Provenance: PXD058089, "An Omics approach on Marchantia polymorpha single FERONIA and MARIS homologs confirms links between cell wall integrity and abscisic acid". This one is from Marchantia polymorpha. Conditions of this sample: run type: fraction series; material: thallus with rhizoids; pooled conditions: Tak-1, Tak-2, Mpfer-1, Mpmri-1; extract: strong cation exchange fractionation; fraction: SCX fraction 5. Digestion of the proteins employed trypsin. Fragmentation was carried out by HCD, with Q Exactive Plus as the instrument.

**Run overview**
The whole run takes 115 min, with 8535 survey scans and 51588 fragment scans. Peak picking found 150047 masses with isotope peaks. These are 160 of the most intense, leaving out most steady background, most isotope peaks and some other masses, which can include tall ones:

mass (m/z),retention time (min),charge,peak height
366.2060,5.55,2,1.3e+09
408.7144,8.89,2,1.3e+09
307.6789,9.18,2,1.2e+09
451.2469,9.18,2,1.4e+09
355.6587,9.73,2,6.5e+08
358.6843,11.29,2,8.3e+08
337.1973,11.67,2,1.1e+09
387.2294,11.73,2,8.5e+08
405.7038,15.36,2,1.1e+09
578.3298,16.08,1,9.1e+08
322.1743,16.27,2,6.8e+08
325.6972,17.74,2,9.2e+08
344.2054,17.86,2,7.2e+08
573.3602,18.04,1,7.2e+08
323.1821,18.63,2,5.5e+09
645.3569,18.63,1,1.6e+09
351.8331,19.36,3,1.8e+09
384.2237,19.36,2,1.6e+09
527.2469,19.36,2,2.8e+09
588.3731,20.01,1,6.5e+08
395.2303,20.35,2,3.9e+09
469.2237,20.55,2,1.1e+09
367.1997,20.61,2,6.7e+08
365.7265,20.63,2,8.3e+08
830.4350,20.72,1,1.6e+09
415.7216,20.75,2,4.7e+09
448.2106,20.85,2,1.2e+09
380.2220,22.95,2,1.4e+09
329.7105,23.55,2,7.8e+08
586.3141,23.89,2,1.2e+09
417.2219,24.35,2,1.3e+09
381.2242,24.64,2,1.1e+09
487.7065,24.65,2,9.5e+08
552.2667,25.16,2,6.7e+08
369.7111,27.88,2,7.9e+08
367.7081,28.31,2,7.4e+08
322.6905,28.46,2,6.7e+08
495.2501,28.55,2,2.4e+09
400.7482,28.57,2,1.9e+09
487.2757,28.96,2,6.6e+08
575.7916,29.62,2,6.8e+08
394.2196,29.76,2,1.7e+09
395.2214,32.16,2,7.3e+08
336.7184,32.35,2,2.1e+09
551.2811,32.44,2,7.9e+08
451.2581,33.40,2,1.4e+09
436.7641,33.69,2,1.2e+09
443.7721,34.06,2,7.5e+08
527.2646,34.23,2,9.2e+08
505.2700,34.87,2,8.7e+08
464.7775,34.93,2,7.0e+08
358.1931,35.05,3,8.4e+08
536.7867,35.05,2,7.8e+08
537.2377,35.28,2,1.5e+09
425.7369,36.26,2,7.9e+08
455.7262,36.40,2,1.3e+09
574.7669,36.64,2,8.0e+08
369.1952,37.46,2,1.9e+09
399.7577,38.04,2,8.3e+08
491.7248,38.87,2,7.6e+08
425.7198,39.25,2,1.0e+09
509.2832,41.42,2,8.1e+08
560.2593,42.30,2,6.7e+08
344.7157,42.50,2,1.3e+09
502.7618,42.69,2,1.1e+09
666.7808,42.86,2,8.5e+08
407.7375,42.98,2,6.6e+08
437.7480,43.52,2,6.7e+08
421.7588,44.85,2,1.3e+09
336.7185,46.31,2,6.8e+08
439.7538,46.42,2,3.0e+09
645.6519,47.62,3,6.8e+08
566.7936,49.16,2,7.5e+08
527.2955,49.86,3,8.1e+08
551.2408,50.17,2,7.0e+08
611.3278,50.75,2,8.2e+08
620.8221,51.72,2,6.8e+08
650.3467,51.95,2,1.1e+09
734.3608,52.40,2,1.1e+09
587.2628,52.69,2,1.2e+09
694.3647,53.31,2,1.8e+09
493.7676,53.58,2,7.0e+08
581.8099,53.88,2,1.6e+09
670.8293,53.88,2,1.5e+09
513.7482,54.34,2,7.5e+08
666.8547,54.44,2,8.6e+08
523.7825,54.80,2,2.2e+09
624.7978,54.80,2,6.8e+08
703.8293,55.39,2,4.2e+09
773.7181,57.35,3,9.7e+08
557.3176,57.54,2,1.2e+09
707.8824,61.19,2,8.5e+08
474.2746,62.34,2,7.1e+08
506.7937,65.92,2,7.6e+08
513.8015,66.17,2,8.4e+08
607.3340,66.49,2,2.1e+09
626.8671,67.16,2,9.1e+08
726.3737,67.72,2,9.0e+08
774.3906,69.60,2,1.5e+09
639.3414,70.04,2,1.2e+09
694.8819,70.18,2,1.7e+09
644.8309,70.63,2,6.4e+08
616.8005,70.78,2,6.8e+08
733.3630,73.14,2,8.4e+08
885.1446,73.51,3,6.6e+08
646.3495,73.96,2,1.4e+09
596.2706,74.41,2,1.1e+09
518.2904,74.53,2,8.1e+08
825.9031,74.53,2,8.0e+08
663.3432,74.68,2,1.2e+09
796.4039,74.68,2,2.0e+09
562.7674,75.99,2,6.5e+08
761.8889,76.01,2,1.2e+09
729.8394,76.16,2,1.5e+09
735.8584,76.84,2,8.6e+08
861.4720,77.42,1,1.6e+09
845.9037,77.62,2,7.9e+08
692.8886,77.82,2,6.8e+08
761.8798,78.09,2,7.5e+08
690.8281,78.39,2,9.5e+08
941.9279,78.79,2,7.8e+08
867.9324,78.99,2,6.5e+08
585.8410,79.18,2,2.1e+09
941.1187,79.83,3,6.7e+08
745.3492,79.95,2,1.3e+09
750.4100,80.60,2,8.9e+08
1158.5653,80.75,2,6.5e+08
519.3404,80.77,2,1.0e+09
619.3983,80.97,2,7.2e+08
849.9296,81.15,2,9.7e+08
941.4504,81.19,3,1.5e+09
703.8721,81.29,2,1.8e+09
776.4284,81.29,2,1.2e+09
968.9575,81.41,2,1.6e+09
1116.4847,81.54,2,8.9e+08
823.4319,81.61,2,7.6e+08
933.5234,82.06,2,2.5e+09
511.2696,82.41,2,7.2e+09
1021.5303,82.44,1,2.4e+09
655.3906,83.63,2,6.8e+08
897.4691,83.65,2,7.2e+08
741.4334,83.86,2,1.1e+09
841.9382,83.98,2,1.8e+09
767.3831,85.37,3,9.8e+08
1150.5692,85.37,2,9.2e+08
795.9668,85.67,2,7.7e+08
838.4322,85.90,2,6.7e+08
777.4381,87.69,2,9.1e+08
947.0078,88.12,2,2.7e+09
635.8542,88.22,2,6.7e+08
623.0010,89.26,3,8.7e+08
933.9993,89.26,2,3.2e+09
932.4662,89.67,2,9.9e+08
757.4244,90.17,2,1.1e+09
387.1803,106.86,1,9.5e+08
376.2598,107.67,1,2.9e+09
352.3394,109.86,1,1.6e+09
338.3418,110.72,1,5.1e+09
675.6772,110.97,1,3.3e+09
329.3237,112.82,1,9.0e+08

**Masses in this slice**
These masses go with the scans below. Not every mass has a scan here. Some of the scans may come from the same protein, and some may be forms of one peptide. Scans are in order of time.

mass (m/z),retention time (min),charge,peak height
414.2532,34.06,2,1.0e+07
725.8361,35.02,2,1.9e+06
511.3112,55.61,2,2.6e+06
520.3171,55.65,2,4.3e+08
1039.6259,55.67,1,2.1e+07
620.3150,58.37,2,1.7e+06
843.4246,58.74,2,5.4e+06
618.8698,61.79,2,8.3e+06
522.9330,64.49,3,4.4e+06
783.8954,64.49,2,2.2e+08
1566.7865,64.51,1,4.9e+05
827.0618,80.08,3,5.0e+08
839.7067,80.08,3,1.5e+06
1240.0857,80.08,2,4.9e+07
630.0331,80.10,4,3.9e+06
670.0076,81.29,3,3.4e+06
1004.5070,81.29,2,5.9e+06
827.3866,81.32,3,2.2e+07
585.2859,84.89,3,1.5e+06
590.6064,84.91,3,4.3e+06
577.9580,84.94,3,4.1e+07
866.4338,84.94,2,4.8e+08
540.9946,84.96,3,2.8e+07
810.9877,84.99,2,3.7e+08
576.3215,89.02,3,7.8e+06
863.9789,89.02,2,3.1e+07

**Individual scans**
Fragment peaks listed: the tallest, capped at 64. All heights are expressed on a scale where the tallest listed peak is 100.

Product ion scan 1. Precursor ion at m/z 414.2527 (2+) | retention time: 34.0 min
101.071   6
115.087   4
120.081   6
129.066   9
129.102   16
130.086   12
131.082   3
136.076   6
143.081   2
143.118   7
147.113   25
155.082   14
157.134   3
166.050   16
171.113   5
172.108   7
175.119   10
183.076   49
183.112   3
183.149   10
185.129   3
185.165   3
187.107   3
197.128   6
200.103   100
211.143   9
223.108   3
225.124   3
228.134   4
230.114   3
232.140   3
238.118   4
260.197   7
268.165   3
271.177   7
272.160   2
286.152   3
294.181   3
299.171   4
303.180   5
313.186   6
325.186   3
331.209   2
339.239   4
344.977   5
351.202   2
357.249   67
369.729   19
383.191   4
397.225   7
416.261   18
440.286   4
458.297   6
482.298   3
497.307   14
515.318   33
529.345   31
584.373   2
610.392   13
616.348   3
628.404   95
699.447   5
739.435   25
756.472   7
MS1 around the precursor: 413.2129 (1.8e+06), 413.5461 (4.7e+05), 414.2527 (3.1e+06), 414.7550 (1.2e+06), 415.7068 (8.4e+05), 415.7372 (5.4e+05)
Likeliest peptide: AQLGTPLK
Confidence: 0.99
Protein: Metallo-beta-lactamase domain-containing protein (MARPO_0083s0006, A0A2R6WJJ7)
Interpreted peaks:
147.113 → y1 +K
260.197 → y2 +L
357.249 → y3 +P
458.297 → y4 +T
515.318 → y5 +G
628.404 → y6 +L
200.103 → b2 +AQ
313.186 → b3 +L
129.102 → y1-H2O
130.086 → y1-NH3
339.239 → y3-H2O
440.286 → y4-H2O
497.307 → y5-H2O
610.392 → y6-H2O
739.435 → y7-NH3
369.729 → y7-H2O^2+
183.076 → b2-NH3
172.108 → a2
143.118 → internal-LG-CO
171.113 → internal-LG
183.149 → internal-PL-CO
211.143 → internal-PL
272.160 → internal-LGT
299.171 → internal-QLG
101.071 → Imm-Q

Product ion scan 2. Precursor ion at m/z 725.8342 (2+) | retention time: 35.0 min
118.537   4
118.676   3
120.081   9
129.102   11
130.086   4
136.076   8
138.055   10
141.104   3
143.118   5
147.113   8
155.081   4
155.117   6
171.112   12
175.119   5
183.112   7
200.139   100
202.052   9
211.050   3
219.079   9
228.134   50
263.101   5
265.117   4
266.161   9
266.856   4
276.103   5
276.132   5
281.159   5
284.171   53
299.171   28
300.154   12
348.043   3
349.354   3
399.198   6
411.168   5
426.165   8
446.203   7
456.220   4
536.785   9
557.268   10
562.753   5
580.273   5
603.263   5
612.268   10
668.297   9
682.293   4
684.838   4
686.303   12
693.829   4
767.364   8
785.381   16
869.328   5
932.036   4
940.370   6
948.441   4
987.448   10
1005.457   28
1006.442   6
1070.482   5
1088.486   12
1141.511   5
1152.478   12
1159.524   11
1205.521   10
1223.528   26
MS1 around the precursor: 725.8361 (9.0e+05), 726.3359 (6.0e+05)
Likeliest peptide: NIAM(+15.99)GYVETGN(+0.98)HK
Confidence: 0.99
Protein: Aminomethyltransferase, mitochondrial (AXG93_1474s1190, A0A176WBQ4)
Interpreted peaks:
147.113 → y1 +K
284.171 → y2 +H
399.198 → y3 +N(+0.98)
456.220 → y4 +G
557.268 → y5 +T
686.303 → y6 +E
785.381 → y7 +V
948.441 → y8 +Y
1005.457 → y9 +G
1152.478 → y10 +M(+15.99)
1223.528 → y11 +A
612.268 → y11^2+
228.134 → b2 +NI
299.171 → b3 +A
446.203 → b4 +M(+15.99)
129.102 → y1-H2O
130.086 → y1-NH3
266.161 → y2-H2O
668.297 → y6-H2O
767.364 → y7-H2O
987.448 → y9-H2O
1205.521 → y11-H2O
580.273 → y11-CH4SO^2+
603.263 → y11-H2O^2+
281.159 → b3-H2O
200.139 → a2
219.079 → internal-AM(+15.99)
276.103 → internal-AM(+15.99)G
136.076 → Imm-Y

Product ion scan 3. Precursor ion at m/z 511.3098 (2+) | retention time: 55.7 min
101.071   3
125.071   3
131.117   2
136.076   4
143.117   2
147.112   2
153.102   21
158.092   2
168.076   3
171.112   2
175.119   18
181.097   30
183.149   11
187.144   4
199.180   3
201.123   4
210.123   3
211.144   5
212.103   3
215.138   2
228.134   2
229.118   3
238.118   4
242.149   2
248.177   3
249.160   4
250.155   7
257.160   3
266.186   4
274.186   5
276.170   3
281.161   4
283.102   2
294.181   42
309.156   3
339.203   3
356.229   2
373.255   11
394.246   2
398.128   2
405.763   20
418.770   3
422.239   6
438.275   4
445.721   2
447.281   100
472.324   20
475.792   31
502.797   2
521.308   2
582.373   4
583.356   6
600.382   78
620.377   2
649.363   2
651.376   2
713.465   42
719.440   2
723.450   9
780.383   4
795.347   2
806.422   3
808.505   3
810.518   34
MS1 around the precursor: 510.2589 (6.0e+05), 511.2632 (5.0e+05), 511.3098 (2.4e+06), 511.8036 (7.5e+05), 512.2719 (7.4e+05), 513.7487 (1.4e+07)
Likeliest peptide: AGT(-18.01)PIQVVVR
Confidence: 0.90
Protein: Aminomethyltransferase, mitochondrial (AXG93_1474s1190, A0A176WBQ4)
Interpreted peaks:
175.119 → y1 +R
274.186 → y2 +V
373.255 → y3 +V
472.324 → y4 +V
600.382 → y5 +Q
713.465 → y6 +I
810.518 → y7 +P
405.763 → y7^2+
447.281 → y8^2+ +T(-18.01)
475.792 → y9^2+ +G
212.103 → b3 +AGT(-18.01)
309.156 → b4 +P
422.239 → b5 +I
649.363 → b7 +QV
158.092 → y1-NH3
257.160 → y2-NH3
356.229 → y3-NH3
583.356 → y5-NH3
438.275 → y8-H2O^2+
101.071 → a2
281.161 → a4
394.246 → a5
502.797 → precursor-NH3^2+
153.102 → internal-T(-18.01)P-CO
181.097 → internal-T(-18.01)P
183.149 → internal-PI-CO
211.144 → internal-PI
228.134 → internal-QV
238.118 → internal-GT(-18.01)P
242.149 → internal-IQ
276.170 → internal-T(-18.01)PI-H2O
294.181 → internal-T(-18.01)PI
339.203 → internal-PIQ

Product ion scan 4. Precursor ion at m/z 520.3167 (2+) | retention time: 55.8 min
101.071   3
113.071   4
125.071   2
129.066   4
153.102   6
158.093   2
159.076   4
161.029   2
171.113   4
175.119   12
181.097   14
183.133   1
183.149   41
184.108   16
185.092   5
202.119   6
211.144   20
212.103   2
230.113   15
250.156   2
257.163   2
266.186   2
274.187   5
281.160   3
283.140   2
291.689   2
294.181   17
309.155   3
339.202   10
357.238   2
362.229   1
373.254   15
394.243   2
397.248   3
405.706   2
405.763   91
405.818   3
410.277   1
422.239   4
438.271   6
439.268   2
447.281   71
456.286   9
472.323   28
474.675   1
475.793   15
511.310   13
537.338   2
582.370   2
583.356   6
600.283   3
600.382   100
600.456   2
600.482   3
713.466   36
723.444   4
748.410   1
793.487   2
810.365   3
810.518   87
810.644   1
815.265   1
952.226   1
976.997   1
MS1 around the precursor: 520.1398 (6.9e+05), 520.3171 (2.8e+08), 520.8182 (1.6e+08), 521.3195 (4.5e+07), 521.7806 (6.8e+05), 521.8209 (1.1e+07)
Compared with scan 3, this peptide measures about 18.01 Da heavier. The peaks in common include scan 3's y1, y2, y3, y4, y5, y6, y7 and y7^2+. Moved by the same mass, divided by the ion's charge: scan 3's b3 to 230.113, y8^2+ to 456.286.
Likeliest peptide: AGTPIQVVVR
Confidence: 0.99
Protein: Aminomethyltransferase, mitochondrial (AXG93_1474s1190, A0A176WBQ4)
Interpreted peaks:
175.119 → y1 +R
274.187 → y2 +V
373.254 → y3 +V
472.323 → y4 +V
600.382 → y5 +Q
713.466 → y6 +I
357.238 → y6^2+
810.518 → y7 +P
405.763 → y7^2+
456.286 → y8^2+ +T
129.066 → b2 +AG
230.113 → b3 +T
158.093 → y1-NH3
257.163 → y2-NH3
583.356 → y5-NH3
793.487 → y7-NH3
397.248 → y7-NH3^2+
447.281 → y8-H2O^2+
475.793 → y9-H2O^2+
212.103 → b3-H2O
309.155 → b4-H2O
422.239 → b5-H2O
101.071 → a2
202.119 → a3
511.310 → precursor-H2O^2+
159.076 → internal-GT
183.149 → internal-PI-CO
211.144 → internal-PI
339.202 → internal-PIQ
438.271 → internal-PIQV
537.338 → internal-PIQVV

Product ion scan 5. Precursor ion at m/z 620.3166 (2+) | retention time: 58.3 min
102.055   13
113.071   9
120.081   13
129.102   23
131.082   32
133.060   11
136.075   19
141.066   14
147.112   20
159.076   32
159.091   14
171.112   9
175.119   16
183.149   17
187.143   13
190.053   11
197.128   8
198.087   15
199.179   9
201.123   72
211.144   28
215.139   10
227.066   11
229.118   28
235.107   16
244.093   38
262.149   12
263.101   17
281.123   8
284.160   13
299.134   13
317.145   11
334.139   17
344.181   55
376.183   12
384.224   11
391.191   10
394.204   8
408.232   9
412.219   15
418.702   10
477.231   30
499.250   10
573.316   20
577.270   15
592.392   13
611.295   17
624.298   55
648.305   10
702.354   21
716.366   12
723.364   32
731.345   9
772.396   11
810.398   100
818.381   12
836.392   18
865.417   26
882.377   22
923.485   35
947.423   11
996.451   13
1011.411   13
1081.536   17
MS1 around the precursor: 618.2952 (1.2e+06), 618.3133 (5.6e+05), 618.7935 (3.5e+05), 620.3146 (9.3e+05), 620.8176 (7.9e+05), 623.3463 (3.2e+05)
Likeliest peptide: GTGTLSVFTNDK
Confidence: 0.99
Protein: Aminomethyltransferase, mitochondrial (AXG93_1474s1190, A0A176WBQ4)
Interpreted peaks:
147.112 → y1 +K
376.183 → y3 +ND
477.231 → y4 +T
624.298 → y5 +F
723.364 → y6 +V
810.398 → y7 +S
923.485 → y8 +L
159.076 → b2 +GT
317.145 → b4 +GT
129.102 → y1-H2O
141.066 → b2-H2O
198.087 → b3-H2O
299.134 → b4-H2O
412.219 → b5-H2O
499.250 → b6-H2O
131.082 → a2
120.081 → Imm-F

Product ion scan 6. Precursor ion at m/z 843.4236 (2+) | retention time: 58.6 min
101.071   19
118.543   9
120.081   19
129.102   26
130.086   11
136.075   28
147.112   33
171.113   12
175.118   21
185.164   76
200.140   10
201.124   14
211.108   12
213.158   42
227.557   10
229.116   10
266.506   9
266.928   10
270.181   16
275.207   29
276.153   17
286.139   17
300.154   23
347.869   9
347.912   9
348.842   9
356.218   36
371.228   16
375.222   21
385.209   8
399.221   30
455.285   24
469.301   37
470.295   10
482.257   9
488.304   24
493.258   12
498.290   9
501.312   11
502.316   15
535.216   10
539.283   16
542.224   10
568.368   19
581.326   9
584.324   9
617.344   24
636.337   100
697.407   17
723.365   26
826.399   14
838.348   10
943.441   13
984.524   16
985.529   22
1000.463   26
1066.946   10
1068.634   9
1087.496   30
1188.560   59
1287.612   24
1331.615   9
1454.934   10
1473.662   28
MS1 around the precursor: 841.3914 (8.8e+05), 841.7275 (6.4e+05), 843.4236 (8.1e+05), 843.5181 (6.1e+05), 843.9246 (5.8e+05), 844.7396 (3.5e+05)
Likeliest peptide: VIGEVTSGGYSPC(+47.98)LKK
Confidence: 0.85
Protein: Aminomethyltransferase, mitochondrial (AXG93_1474s1190, A0A176WBQ4)
Interpreted peaks:
147.112 → y1 +K
275.207 → y2 +K
539.283 → y4 +C(+47.98)L
636.337 → y5 +P
723.365 → y6 +S
943.441 → y8 +GY
1000.463 → y9 +G
1087.496 → y10 +S
1188.560 → y11 +T
1287.612 → y12 +V
1473.662 → y14 +GE
213.158 → b2 +VI
270.181 → b3 +G
399.221 → b4 +E
498.290 → b5 +V
129.102 → y1-H2O
130.086 → y1-NH3
581.326 → b6-H2O
185.164 → a2
371.228 → a4
470.295 → a5
171.113 → internal-IG
201.124 → internal-VT
211.108 → internal-EV-H2O
229.116 → internal-EV
286.139 → internal-GEV
300.154 → internal-IGE
136.075 → Imm-Y

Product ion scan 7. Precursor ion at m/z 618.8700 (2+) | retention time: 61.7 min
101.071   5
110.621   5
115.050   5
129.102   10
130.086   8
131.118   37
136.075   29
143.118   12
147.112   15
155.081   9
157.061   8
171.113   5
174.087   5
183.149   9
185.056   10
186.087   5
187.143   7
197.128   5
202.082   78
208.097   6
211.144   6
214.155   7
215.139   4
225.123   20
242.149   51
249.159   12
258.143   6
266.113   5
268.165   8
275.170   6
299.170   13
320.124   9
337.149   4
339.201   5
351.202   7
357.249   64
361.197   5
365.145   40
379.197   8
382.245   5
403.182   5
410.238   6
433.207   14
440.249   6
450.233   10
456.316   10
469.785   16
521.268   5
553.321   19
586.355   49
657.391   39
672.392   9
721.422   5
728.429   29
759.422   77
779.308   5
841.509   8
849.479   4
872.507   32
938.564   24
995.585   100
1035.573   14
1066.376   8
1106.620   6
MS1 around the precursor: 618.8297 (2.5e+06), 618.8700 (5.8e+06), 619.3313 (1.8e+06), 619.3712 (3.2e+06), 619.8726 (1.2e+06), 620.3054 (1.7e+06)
Likeliest peptide: IQGPLAAPTLQK
Confidence: 0.99
Protein: Aminomethyltransferase, mitochondrial (AXG93_1474s1190, A0A176WBQ4)
Interpreted peaks:
147.112 → y1 +K
275.170 → y2 +Q
586.355 → y5 +PTL
657.391 → y6 +A
728.429 → y7 +A
841.509 → y8 +L
938.564 → y9 +P
469.785 → y9^2+
995.585 → y10 +G
242.149 → b2 +IQ
299.170 → b3 +G
849.479 → b9
129.102 → y1-H2O
130.086 → y1-NH3
258.143 → y2-NH3
1106.620 → y11-NH3
553.321 → y11-H2O^2+
225.123 → b2-NH3
379.197 → b4-NH3
214.155 → a2
155.081 → internal-GP
183.149 → internal-PL-CO
186.087 → internal-QG
187.143 → internal-TL-CO
197.128 → internal-TL-H2O
211.144 → internal-PL
215.139 → internal-TL
268.165 → internal-GPL
339.201 → internal-GPLA
440.249 → internal-PTLQ
101.071 → Imm-Q

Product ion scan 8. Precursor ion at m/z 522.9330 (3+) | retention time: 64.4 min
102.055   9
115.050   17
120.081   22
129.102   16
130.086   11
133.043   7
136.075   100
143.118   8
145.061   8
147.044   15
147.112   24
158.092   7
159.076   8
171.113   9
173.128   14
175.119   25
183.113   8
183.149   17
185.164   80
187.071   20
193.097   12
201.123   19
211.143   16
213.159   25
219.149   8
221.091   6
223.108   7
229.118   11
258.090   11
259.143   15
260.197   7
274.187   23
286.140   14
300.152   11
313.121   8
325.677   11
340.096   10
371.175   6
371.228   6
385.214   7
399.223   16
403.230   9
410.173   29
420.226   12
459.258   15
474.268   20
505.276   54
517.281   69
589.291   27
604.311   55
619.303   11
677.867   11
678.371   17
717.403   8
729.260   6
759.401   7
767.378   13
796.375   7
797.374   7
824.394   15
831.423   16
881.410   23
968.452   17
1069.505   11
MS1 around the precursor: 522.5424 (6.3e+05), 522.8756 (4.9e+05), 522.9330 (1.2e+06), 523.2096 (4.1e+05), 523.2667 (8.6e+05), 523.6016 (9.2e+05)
Against scan 6, the neutral mass is about 119.06 Da lighter. Shared peaks include that scan's b2, b4 and y1. Shifted by that mass: that scan's y4 to 420.226 (y3 here), y5 to 517.281 (y4 here), y6 to 604.311 (y5 here), y8 to 824.394 (y7 here), y9 to 881.410 (y8 here).
Likeliest peptide: VIGEVTSGGYSPC(+57.02)LK
Confidence: 0.99
Protein: Aminomethyltransferase, mitochondrial (AXG93_1474s1190, A0A176WBQ4)
Interpreted peaks:
147.112 → y1 +K
260.197 → y2 +L
420.226 → y3 +C(+57.02)
517.281 → y4 +P
259.143 → y4^2+
604.311 → y5 +S
767.378 → y6 +Y
824.394 → y7 +G
881.410 → y8 +G
968.452 → y9 +S
1069.505 → y10 +T
213.159 → b2 +VI
399.223 → b4 +GE
129.102 → y1-H2O
130.086 → y1-NH3
185.164 → a2
371.228 → a4
115.050 → internal-GG
143.118 → internal-IG-CO
145.061 → internal-SG
159.076 → internal-GE-CO
171.113 → internal-IG
173.128 → internal-VT-CO
183.113 → internal-VT-H2O
187.071 → internal-GE
193.097 → internal-GY-CO
201.123 → internal-VT
221.091 → internal-GY
229.118 → internal-EV
258.090 → internal-PC(+57.02)
286.140 → internal-GEV
300.152 → internal-IGE
371.175 → internal-PC(+57.02)L
102.055 → Imm-E
133.043 → Imm-C(cam)
136.075 → Imm-Y

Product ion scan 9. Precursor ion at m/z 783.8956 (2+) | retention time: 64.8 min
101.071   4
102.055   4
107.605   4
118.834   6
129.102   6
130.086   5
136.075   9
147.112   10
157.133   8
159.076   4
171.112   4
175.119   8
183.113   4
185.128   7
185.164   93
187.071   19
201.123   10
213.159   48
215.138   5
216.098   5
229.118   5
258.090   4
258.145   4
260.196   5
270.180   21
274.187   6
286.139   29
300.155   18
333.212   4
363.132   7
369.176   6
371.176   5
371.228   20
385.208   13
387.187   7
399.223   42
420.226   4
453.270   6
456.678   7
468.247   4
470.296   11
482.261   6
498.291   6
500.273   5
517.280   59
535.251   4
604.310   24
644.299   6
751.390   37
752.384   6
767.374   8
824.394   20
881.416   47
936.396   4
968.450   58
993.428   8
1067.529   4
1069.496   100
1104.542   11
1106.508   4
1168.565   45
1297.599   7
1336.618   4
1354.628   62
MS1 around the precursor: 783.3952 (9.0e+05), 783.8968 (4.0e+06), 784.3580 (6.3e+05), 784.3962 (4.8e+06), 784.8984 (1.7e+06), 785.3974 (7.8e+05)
Same neutral mass as scan 8, in a different charge state and at about the same time. Recurring here: scan 8's y3, y4, y5, y6, y7, y8, y9 and y10.
Likeliest peptide: VIGEVTSGGYSPC(+57.02)LK
Confidence: 0.99
Protein: Aminomethyltransferase, mitochondrial (AXG93_1474s1190, A0A176WBQ4)
Interpreted peaks:
147.112 → y1 +K
260.196 → y2 +L
420.226 → y3 +C(+57.02)
517.280 → y4 +P
604.310 → y5 +S
767.374 → y6 +Y
824.394 → y7 +G
881.416 → y8 +G
968.450 → y9 +S
1069.496 → y10 +T
535.251 → y10^2+
1168.565 → y11 +V
1297.599 → y12 +E
1354.628 → y13 +G
213.159 → b2 +VI
270.180 → b3 +G
399.223 → b4 +E
498.291 → b5 +V
129.102 → y1-H2O
130.086 → y1-NH3
1336.618 → y13-H2O
185.164 → a2
371.228 → a4
470.296 → a5
159.076 → internal-GE-CO
171.112 → internal-IG
183.113 → internal-VT-H2O
187.071 → internal-GE
201.123 → internal-VT
229.118 → internal-EV
258.090 → internal-PC(+57.02)
286.139 → internal-GEV
300.155 → internal-IGE
371.176 → internal-PC(+57.02)L
387.187 → internal-GEVT
102.055 → Imm-E
136.075 → Imm-Y

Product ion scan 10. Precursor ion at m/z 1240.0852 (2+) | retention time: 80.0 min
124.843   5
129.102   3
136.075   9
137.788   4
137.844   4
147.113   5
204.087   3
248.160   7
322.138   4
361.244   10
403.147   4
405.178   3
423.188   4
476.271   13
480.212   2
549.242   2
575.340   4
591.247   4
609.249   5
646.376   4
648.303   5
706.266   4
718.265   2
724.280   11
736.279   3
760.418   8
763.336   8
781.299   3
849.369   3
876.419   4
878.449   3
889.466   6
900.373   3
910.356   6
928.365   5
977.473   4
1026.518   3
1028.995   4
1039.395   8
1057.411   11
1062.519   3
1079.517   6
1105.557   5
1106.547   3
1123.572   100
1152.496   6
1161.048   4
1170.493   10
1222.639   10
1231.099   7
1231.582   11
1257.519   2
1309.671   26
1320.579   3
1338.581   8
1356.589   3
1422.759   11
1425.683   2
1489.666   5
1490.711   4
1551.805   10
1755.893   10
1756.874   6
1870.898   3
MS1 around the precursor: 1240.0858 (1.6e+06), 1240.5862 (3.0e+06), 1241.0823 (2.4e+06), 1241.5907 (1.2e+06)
Likeliest peptide: TGYTGEDGFEISVPHENAVDLTK
Confidence: 0.99
Protein: Aminomethyltransferase, mitochondrial (AXG93_1474s1190, A0A176WBQ4)
Interpreted peaks:
147.113 → y1 +K
248.160 → y2 +T
361.244 → y3 +L
476.271 → y4 +D
575.340 → y5 +V
646.376 → y6 +A
760.418 → y7 +N
889.466 → y8 +E
1026.518 → y9 +H
1123.572 → y10 +P
1222.639 → y11 +V
1309.671 → y12 +S
1422.759 → y13 +I
1551.805 → y14 +E
1755.893 → y16 +GF
878.449 → y16^2+
1870.898 → y17 +D
1028.995 → y19^2+ +GE
1079.517 → y20^2+ +T
1161.048 → y21^2+ +Y
322.138 → b3 +TGY
423.188 → b4 +T
480.212 → b5 +G
609.249 → b6 +E
724.280 → b7 +D
781.299 → b8 +G
928.365 → b9 +F
1057.411 → b10 +E
1170.493 → b11 +I
1257.519 → b12 +S
1356.589 → b13 +V
129.102 → y1-H2O
1105.557 → y10-H2O
1106.547 → y10-NH3
405.178 → b4-H2O
591.247 → b6-H2O
706.266 → b7-H2O
910.356 → b9-H2O
1039.395 → b10-H2O
1338.581 → b13-H2O
900.373 → a9
1231.582 → precursor-NH3^2+
403.147 → internal-TGED
549.242 → internal-PHENA
136.075 → Imm-Y

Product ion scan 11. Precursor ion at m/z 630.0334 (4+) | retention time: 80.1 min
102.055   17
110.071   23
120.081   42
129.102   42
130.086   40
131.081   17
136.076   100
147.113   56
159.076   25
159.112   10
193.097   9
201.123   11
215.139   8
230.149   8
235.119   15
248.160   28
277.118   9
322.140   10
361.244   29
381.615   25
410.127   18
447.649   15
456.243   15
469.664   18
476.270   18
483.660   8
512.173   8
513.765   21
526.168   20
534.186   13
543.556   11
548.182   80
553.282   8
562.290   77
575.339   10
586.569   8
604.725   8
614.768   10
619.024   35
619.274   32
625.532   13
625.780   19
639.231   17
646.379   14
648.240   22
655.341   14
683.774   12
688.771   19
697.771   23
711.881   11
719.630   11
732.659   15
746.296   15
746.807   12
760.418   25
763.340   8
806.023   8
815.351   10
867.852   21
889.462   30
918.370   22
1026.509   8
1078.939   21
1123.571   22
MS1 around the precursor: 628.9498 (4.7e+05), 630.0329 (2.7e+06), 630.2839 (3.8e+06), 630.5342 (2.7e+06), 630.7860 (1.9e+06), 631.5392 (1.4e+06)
Relative to scan 10, the neutral mass is about 37.95 Da heavier. The peaks in common include scan 10's y2, y3, y4, y5, y6, y7, y8 and y10.
Likeliest peptide: TGYTGEDGFEISVPHENAVDLTK plus a calcium ion in place of two protons (+37.947 Da), site not determined
Confidence: 0.90
Protein: Aminomethyltransferase, mitochondrial (AXG93_1474s1190, A0A176WBQ4)
Interpreted peaks:
147.113 → y1 +K
248.160 → y2 +T
361.244 → y3 +L
476.270 → y4 +D
575.339 → y5 +V
646.379 → y6 +A
760.418 → y7 +N
889.462 → y8 +E
513.765 → y9^2+ +H
1123.571 → y10 +P
562.290 → y10^2+
655.341 → y12^2+ +SV
711.881 → y13^2+ +I
732.659 → y20^3+
806.023 → y22^3+ +GY
159.076 → b2 +TG
322.140 → b3 +Y
1078.939 → b20^2+
129.102 → y1-H2O
130.086 → y1-NH3
230.149 → y2-H2O
553.282 → y10-H2O^2+
131.081 → a2
625.532 → precursor-H2O^4+
625.780 → precursor-NH3^4+
201.123 → internal-IS
215.139 → internal-LT
235.119 → internal-PH
277.118 → internal-FE
102.055 → Imm-E
110.071 → Imm-H
120.081 → Imm-F
136.076 → Imm-Y

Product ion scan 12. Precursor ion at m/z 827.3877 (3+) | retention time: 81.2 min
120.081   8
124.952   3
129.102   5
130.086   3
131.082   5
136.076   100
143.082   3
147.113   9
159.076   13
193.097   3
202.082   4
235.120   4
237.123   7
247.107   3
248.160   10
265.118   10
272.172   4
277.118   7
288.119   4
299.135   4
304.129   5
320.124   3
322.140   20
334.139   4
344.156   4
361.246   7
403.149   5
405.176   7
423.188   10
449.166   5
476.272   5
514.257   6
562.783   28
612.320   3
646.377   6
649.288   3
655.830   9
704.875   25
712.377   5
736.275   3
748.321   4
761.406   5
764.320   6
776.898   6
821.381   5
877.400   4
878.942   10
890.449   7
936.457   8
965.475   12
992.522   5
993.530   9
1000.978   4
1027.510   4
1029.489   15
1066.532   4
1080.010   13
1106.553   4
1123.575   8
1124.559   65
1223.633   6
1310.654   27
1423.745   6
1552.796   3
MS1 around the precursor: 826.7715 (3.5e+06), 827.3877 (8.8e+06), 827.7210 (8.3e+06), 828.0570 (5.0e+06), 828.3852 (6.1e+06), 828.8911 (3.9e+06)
Compared with scan 10, the neutral mass is about 0.99 Da heavier. The peaks in common include scan 10's b3, b4, y1, y2, y3, y4 and y6. Moved by the same mass: that scan's y7 to 761.406, y8 to 890.449, y9 to 1027.510, y10 to 1124.559, y11 to 1223.633.
Likeliest peptide: TGYTGEDGFEISVPHEN(+0.98)AVDLTK
Confidence: 0.99
Protein: Aminomethyltransferase, mitochondrial (AXG93_1474s1190, A0A176WBQ4)
Interpreted peaks:
147.113 → y1 +K
248.160 → y2 +T
361.246 → y3 +L
476.272 → y4 +D
646.377 → y6 +AV
761.406 → y7 +N(+0.98)
890.449 → y8 +E
1027.510 → y9 +H
514.257 → y9^2+
1124.559 → y10 +P
562.783 → y10^2+
1223.633 → y11 +V
612.320 → y11^2+
1310.654 → y12 +S
655.830 → y12^2+
1423.745 → y13 +I
712.377 → y13^2+
1552.796 → y14 +E
776.898 → y14^2+
878.942 → y16^2+ +GF
936.457 → y17^2+ +D
1000.978 → y18^2+ +E
1029.489 → y19^2+ +G
1080.010 → y20^2+ +T
159.076 → b2 +TG
322.140 → b3 +Y
423.188 → b4 +T
129.102 → y1-H2O
130.086 → y1-NH3
1106.553 → y10-H2O
304.129 → b3-H2O
405.176 → b4-H2O
131.082 → a2
821.381 → precursor-H2O^3+
235.120 → internal-PH
237.123 → internal-YT-CO
247.107 → internal-YT-H2O
265.118 → internal-YT
277.118 → internal-FE
288.119 → internal-TGE
320.124 → internal-DGF
334.139 → internal-GFE
403.149 → internal-TGED
449.166 → internal-EDGF
120.081 → Imm-F
136.076 → Imm-Y

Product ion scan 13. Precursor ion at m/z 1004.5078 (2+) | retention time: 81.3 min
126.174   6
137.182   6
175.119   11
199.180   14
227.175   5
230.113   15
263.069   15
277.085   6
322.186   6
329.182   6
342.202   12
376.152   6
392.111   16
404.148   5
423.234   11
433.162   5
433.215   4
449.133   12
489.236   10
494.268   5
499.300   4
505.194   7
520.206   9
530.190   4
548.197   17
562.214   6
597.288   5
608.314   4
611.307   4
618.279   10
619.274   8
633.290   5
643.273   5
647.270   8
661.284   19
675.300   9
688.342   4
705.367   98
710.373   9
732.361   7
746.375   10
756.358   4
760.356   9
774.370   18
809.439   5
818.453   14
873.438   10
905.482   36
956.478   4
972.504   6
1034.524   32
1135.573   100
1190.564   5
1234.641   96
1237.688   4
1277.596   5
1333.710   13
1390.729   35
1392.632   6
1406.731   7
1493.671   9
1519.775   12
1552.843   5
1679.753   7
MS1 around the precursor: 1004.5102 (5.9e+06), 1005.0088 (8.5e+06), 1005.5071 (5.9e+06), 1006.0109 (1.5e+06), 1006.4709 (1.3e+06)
Likeliest peptide: LIDM(+15.99)EGVVTESLPNATFR
Confidence: 0.99
Protein: Translation initiation factor IF-1, chloroplastic (infA, A0A2Z6DT84)
Interpreted peaks:
175.119 → y1 +R
322.186 → y2 +F
423.234 → y3 +T
494.268 → y4 +A
608.314 → y5 +N
705.367 → y6 +P
818.453 → y7 +L
905.482 → y8 +S
1034.524 → y9 +E
1135.573 → y10 +T
1234.641 → y11 +V
1333.710 → y12 +V
1390.729 → y13 +G
1519.775 → y14 +E
227.175 → b2 +LI
342.202 → b3 +D
489.236 → b4 +M(+15.99)
618.279 → b5 +E
675.300 → b6 +G
774.370 → b7 +V
873.438 → b8 +V
1190.564 → b11 +TES
688.342 → y6-NH3
611.307 → b6-CH4SO
710.373 → b7-CH4SO
756.358 → b7-H2O
809.439 → b8-CH4SO
956.478 → b9-H2O
199.180 → a2
746.375 → a7
972.504 → precursor-CH4SO^2+
263.069 → internal-DM(+15.99)
277.085 → internal-M(+15.99)E
376.152 → internal-IDM(+15.99)
392.111 → internal-DM(+15.99)E
449.133 → internal-DM(+15.99)EG
505.194 → internal-IDM(+15.99)E

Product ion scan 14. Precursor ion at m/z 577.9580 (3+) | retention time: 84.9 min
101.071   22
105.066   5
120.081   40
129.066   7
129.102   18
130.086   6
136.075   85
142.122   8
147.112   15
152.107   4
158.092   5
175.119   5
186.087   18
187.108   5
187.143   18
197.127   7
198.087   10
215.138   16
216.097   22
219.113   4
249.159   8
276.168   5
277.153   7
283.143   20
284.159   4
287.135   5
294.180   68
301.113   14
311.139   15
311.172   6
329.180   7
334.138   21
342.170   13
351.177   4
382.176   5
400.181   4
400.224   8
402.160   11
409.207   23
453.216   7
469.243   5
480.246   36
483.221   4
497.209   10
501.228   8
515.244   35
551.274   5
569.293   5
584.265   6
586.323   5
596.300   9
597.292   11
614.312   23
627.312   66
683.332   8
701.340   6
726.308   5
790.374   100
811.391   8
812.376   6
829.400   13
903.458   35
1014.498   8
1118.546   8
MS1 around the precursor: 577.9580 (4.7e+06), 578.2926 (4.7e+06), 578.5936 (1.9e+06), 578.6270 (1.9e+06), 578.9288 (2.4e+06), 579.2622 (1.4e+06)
Likeliest peptide: LTNADVSQIYFADFK
Confidence: 0.99
Protein: Aminomethyltransferase, mitochondrial (AXG93_1474s1190, A0A176WBQ4)
Interpreted peaks:
147.112 → y1 +K
294.180 → y2 +F
409.207 → y3 +D
480.246 → y4 +A
627.312 → y5 +F
790.374 → y6 +Y
903.458 → y7 +I
1118.546 → y9 +SQ
215.138 → b2 +LT
329.180 → b3 +N
515.244 → b5 +AD
614.312 → b6 +V
701.340 → b7 +S
829.400 → b8 +Q
129.102 → y1-H2O
130.086 → y1-NH3
276.168 → y2-H2O
277.153 → y2-NH3
1014.498 → y8-NH3
197.127 → b2-H2O
311.172 → b3-H2O
596.300 → b6-H2O
597.292 → b6-NH3
683.332 → b7-H2O
811.391 → b8-H2O
812.376 → b8-NH3
187.143 → a2
158.092 → internal-NA-CO
186.087 → internal-NA
187.108 → internal-VS
198.087 → internal-TN-H2O
216.097 → internal-TN
219.113 → internal-FA
283.143 → internal-YF-CO
287.135 → internal-TNA
301.113 → internal-NAD
311.139 → internal-YF
334.138 → internal-FAD
382.176 → internal-YFA
400.181 → internal-NADV
402.160 → internal-TNAD
101.071 → Imm-Q
120.081 → Imm-F
136.075 → Imm-Y

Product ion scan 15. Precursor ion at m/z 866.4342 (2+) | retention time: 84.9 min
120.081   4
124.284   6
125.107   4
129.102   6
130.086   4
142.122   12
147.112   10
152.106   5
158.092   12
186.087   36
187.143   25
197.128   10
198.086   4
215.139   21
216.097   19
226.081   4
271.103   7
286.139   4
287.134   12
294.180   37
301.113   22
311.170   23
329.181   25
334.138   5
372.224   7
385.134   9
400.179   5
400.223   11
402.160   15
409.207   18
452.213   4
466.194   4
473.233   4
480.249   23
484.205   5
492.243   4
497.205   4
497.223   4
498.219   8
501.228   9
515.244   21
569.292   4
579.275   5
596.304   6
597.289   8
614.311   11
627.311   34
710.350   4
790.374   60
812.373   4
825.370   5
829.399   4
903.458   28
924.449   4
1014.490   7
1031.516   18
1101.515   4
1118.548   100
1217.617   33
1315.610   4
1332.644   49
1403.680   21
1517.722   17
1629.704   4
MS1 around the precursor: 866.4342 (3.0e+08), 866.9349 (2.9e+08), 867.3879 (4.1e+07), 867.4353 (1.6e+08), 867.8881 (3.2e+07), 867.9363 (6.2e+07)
The same neutral mass as scan 14, at another charge and at about the same time. Recurring here: that scan's y1, y2, y3, y4, y5, y6, y7 and y9.
Likeliest peptide: LTNADVSQIYFADFK
Confidence: 0.99
Protein: Aminomethyltransferase, mitochondrial (AXG93_1474s1190, A0A176WBQ4)
Interpreted peaks:
147.112 → y1 +K
294.180 → y2 +F
409.207 → y3 +D
480.249 → y4 +A
627.311 → y5 +F
790.374 → y6 +Y
903.458 → y7 +I
1031.516 → y8 +Q
1118.548 → y9 +S
1217.617 → y10 +V
1332.644 → y11 +D
1403.680 → y12 +A
1517.722 → y13 +N
215.139 → b2 +LT
329.181 → b3 +N
515.244 → b5 +AD
614.311 → b6 +V
829.399 → b8 +SQ
129.102 → y1-H2O
130.086 → y1-NH3
1014.490 → y8-NH3
1101.515 → y9-NH3
1315.610 → y11-NH3
197.128 → b2-H2O
311.170 → b3-H2O
498.219 → b5-NH3
596.304 → b6-H2O
597.289 → b6-NH3
812.373 → b8-NH3
187.143 → a2
158.092 → internal-NA-CO
186.087 → internal-NA
198.086 → internal-TN-H2O
216.097 → internal-TN
286.139 → internal-ADV
287.134 → internal-TNA
301.113 → internal-NAD
334.138 → internal-FAD
400.179 → internal-NADV
402.160 → internal-TNAD
492.243 → internal-SQIY
497.205 → internal-YFAD
120.081 → Imm-F

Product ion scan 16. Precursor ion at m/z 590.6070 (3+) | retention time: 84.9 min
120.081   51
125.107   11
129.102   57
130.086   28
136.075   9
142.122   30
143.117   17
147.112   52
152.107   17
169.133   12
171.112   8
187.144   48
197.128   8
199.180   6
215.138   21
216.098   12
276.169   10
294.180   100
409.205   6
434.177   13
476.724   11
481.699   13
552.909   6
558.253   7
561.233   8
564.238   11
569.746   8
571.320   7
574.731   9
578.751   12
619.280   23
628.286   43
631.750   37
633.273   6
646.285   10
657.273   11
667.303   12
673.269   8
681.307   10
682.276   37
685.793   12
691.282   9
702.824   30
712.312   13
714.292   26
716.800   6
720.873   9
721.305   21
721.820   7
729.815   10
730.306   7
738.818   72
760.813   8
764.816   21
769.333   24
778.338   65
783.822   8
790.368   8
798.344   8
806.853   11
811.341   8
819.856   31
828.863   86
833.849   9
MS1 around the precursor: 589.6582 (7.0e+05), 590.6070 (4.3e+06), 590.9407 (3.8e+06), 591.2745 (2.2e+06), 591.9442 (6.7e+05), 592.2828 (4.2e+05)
Likeliest peptide: no reliable match

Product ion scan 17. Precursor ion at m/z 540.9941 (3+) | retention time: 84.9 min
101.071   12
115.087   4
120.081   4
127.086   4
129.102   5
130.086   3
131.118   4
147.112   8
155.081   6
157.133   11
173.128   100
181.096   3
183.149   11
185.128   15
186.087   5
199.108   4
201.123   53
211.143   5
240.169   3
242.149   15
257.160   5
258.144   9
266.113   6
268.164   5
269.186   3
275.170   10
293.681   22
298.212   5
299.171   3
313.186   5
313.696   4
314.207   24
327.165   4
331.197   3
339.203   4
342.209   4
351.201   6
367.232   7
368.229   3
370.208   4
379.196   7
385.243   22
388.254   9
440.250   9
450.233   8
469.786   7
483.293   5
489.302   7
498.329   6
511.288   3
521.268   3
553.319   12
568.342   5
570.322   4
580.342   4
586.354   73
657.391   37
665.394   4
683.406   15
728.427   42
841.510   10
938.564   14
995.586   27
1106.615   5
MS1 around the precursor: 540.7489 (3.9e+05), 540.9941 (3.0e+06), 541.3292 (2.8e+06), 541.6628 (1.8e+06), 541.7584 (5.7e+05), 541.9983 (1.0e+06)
Compared with scan 7, this peptide measures about 384.24 Da heavier. Shared peaks include that scan's y2, y5, y6, y7, y8, y9, y9^2+ and y10. Moved by the same mass: that scan's b3 to 683.406 (b7 here).
Likeliest peptide: SLLAIQGPLAAPTLQK
Confidence: 0.99
Protein: Aminomethyltransferase, mitochondrial (AXG93_1474s1190, A0A176WBQ4)
Interpreted peaks:
147.112 → y1 +K
275.170 → y2 +Q
388.254 → y3 +L
489.302 → y4 +T
586.354 → y5 +P
293.681 → y5^2+
657.391 → y6 +A
728.427 → y7 +A
841.510 → y8 +L
938.564 → y9 +P
469.786 → y9^2+
995.586 → y10 +G
201.123 → b2 +SL
314.207 → b3 +L
385.243 → b4 +A
498.329 → b5 +I
683.406 → b7 +QG
129.102 → y1-H2O
130.086 → y1-NH3
257.160 → y2-H2O
258.144 → y2-NH3
568.342 → y5-H2O
1106.615 → y11-NH3
553.319 → y11-H2O^2+
367.232 → b4-H2O
665.394 → b7-H2O
173.128 → a2
127.086 → internal-GP-CO
155.081 → internal-GP
157.133 → internal-LA-CO
181.096 → internal-PT-H2O
183.149 → internal-PL-CO
185.128 → internal-LA
186.087 → internal-QG
199.108 → internal-PT
211.143 → internal-PL
242.149 → internal-IQ
268.164 → internal-GPL
298.212 → internal-LLA
299.171 → internal-IQG
313.186 → internal-AIQ
339.203 → internal-GPLA
370.208 → internal-AIQG
440.250 → internal-PTLQ
101.071 → Imm-Q

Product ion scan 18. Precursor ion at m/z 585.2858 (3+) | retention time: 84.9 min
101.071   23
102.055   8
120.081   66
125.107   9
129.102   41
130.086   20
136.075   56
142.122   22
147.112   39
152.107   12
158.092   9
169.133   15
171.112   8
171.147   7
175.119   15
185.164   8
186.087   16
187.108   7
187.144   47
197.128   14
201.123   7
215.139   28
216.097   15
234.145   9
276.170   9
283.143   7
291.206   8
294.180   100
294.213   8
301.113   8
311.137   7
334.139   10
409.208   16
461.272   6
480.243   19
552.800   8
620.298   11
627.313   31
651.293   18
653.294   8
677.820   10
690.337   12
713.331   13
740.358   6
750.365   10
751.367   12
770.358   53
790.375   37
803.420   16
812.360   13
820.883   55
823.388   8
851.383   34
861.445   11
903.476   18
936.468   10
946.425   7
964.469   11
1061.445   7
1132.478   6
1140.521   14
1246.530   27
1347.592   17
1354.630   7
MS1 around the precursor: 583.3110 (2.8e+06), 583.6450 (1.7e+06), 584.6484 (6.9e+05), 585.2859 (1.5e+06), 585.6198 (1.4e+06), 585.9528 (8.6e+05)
Likeliest peptide: no peptide assigned

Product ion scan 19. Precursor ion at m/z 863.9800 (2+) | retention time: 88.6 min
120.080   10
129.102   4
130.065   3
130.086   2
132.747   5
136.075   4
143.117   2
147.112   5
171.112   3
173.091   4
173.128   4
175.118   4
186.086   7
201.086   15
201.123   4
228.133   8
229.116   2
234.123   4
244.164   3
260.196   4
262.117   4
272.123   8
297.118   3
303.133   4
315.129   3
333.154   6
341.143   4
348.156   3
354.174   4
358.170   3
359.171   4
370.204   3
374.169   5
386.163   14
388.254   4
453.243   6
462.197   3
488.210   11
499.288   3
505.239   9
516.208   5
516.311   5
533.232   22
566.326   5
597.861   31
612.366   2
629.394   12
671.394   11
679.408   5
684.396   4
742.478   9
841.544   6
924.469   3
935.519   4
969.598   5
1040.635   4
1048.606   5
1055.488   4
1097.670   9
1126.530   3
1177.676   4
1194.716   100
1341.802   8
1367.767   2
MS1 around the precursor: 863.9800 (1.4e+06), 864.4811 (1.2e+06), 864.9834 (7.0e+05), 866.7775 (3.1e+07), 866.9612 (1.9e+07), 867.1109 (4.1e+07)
Likeliest peptide: AEANFPGAQVILQQLK
Confidence: 0.99
Protein: Aminomethyltransferase, mitochondrial (AXG93_1474s1190, A0A176WBQ4)
Interpreted peaks:
147.112 → y1 +K
260.196 → y2 +L
388.254 → y3 +Q
516.311 → y4 +Q
629.394 → y5 +L
742.478 → y6 +I
841.544 → y7 +V
969.598 → y8 +Q
1040.635 → y9 +A
1097.670 → y10 +G
1194.716 → y11 +P
597.861 → y11^2+
671.394 → y12^2+ +F
201.086 → b2 +AE
272.123 → b3 +A
386.163 → b4 +N
533.232 → b5 +F
129.102 → y1-H2O
130.086 → y1-NH3
499.288 → y4-NH3
612.366 → y5-NH3
1177.676 → y11-NH3
516.208 → b5-NH3
173.091 → a2
358.170 → a4
505.239 → a5
186.086 → internal-AN
228.133 → internal-QV
234.123 → internal-NF-CO
262.117 → internal-NF
297.118 → internal-EAN-H2O
315.129 → internal-EAN
333.154 → internal-ANF
354.174 → internal-PGAQ
359.171 → internal-NFP
370.204 → internal-LQQ
453.243 → internal-PGAQV
462.197 → internal-EANF
566.326 → internal-PGAQVI
120.080 → Imm-F

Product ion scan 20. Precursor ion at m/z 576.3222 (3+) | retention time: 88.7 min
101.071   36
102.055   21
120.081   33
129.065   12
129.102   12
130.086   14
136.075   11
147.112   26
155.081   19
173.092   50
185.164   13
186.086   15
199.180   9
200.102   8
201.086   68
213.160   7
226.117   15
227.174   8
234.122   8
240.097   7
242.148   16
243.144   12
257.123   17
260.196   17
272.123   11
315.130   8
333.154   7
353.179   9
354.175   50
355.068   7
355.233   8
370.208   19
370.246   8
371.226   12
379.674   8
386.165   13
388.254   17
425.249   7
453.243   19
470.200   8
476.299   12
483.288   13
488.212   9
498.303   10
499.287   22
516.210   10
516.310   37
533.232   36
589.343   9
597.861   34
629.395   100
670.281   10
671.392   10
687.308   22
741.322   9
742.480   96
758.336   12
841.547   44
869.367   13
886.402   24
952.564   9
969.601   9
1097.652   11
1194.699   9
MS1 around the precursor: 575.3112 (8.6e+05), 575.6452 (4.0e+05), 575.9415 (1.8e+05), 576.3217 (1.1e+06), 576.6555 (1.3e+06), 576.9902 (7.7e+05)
Same neutral mass as scan 19, in a different charge state and at about the same time. The peaks in common include scan 19's y3, y4, y5, y6, y7, y8, y11^2+ and y12^2+.
Likeliest peptide: AEANFPGAQVILQQLK
Confidence: 0.99
Protein: Aminomethyltransferase, mitochondrial (AXG93_1474s1190, A0A176WBQ4)
Interpreted peaks:
147.112 → y1 +K
260.196 → y2 +L
388.254 → y3 +Q
516.310 → y4 +Q
629.395 → y5 +L
742.480 → y6 +I
841.547 → y7 +V
969.601 → y8 +Q
597.861 → y11^2+ +PGA
671.392 → y12^2+ +F
201.086 → b2 +AE
272.123 → b3 +A
386.165 → b4 +N
533.232 → b5 +F
687.308 → b7 +PG
758.336 → b8 +A
886.402 → b9 +Q
129.102 → y1-H2O
130.086 → y1-NH3
370.246 → y3-H2O
371.226 → y3-NH3
498.303 → y4-H2O
499.287 → y4-NH3
589.343 → y11-NH3^2+
516.210 → b5-NH3
670.281 → b7-NH3
741.322 → b8-NH3
869.367 → b9-NH3
173.092 → a2
129.065 → internal-GA
155.081 → internal-PG
185.164 → internal-VI-CO
186.086 → internal-AN
199.180 → internal-IL-CO
200.102 → internal-AQ
213.160 → internal-VI
226.117 → internal-PGA
227.174 → internal-IL
242.148 → internal-LQ
257.123 → internal-QQ
315.130 → internal-EAN
333.154 → internal-ANF
354.175 → internal-PGAQ
355.233 → internal-ILQ
370.208 → internal-LQQ
453.243 → internal-PGAQV
483.288 → internal-ILQQ
101.071 → Imm-Q
102.055 → Imm-E
120.081 → Imm-F

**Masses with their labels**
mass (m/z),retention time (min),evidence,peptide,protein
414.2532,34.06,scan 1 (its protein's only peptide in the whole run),AQLGTPLK,Metallo-beta-lactamase domain-containing protein (A0A2R6WJJ7) (rests on one peptide)
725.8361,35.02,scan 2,NIAM(+15.99)GYVETGN(+0.98)HK,"Aminomethyltransferase, mitochondrial (A0A176WBQ4)"
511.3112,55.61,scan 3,AGT(-18.01)PIQVVVR,"Aminomethyltransferase, mitochondrial (A0A176WBQ4)"
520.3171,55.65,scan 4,AGTPIQVVVR,"Aminomethyltransferase, mitochondrial (A0A176WBQ4)"
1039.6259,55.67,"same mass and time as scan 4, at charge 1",AGTPIQVVVR,"Aminomethyltransferase, mitochondrial (A0A176WBQ4)"
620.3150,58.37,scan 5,GTGTLSVFTNDK,"Aminomethyltransferase, mitochondrial (A0A176WBQ4)"
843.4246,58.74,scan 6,VIGEVTSGGYSPC(+47.98)LKK,"Aminomethyltransferase, mitochondrial (A0A176WBQ4)"
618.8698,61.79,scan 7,IQGPLAAPTLQK,"Aminomethyltransferase, mitochondrial (A0A176WBQ4)"
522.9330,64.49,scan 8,VIGEVTSGGYSPC(+57.02)LK,"Aminomethyltransferase, mitochondrial (A0A176WBQ4)"
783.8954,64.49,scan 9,VIGEVTSGGYSPC(+57.02)LK,"Aminomethyltransferase, mitochondrial (A0A176WBQ4)"
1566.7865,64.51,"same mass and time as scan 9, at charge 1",VIGEVTSGGYSPC(+57.02)LK,"Aminomethyltransferase, mitochondrial (A0A176WBQ4)"
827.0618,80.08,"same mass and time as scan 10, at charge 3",TGYTGEDGFEISVPHENAVDLTK,"Aminomethyltransferase, mitochondrial (A0A176WBQ4)"
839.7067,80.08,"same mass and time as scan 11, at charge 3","TGYTGEDGFEISVPHENAVDLTK and a calcium ion in place of two protons (+37.947 Da), position not fixed by the fragments","Aminomethyltransferase, mitochondrial (A0A176WBQ4)"
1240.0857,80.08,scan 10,TGYTGEDGFEISVPHENAVDLTK,"Aminomethyltransferase, mitochondrial (A0A176WBQ4)"
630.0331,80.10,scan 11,TGYTGEDGFEISVPHENAVDLTK with a calcium ion in place of two protons (+37.947 Da) (unlocalised),"Aminomethyltransferase, mitochondrial (A0A176WBQ4)"
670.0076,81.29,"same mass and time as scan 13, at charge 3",LIDM(+15.99)EGVVTESLPNATFR,infA
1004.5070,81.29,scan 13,LIDM(+15.99)EGVVTESLPNATFR,infA
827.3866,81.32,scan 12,TGYTGEDGFEISVPHEN(+0.98)AVDLTK,"Aminomethyltransferase, mitochondrial (A0A176WBQ4)"
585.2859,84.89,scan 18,no label,-
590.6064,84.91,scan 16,no label,-
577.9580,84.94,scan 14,LTNADVSQIYFADFK,"Aminomethyltransferase, mitochondrial (A0A176WBQ4)"
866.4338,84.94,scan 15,LTNADVSQIYFADFK,"Aminomethyltransferase, mitochondrial (A0A176WBQ4)"
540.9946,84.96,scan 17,SLLAIQGPLAAPTLQK,"Aminomethyltransferase, mitochondrial (A0A176WBQ4)"
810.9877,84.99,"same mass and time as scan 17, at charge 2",SLLAIQGPLAAPTLQK,"Aminomethyltransferase, mitochondrial (A0A176WBQ4)"
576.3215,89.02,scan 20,AEANFPGAQVILQQLK,"Aminomethyltransferase, mitochondrial (A0A176WBQ4)"
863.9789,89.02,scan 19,AEANFPGAQVILQQLK,"Aminomethyltransferase, mitochondrial (A0A176WBQ4)"

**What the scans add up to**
- Scans 2, 3, 4, 5, 6, 7, 8, 9, 10, 11, 12, 14, 15, 17, 19 and 20: 10 peptides of Aminomethyltransferase, mitochondrial (AXG93_1474s1190, A0A176WBQ4). These scans cover residues 542-553, 609-639, 653-675, 730-745 and 775-813 of its 835 residues.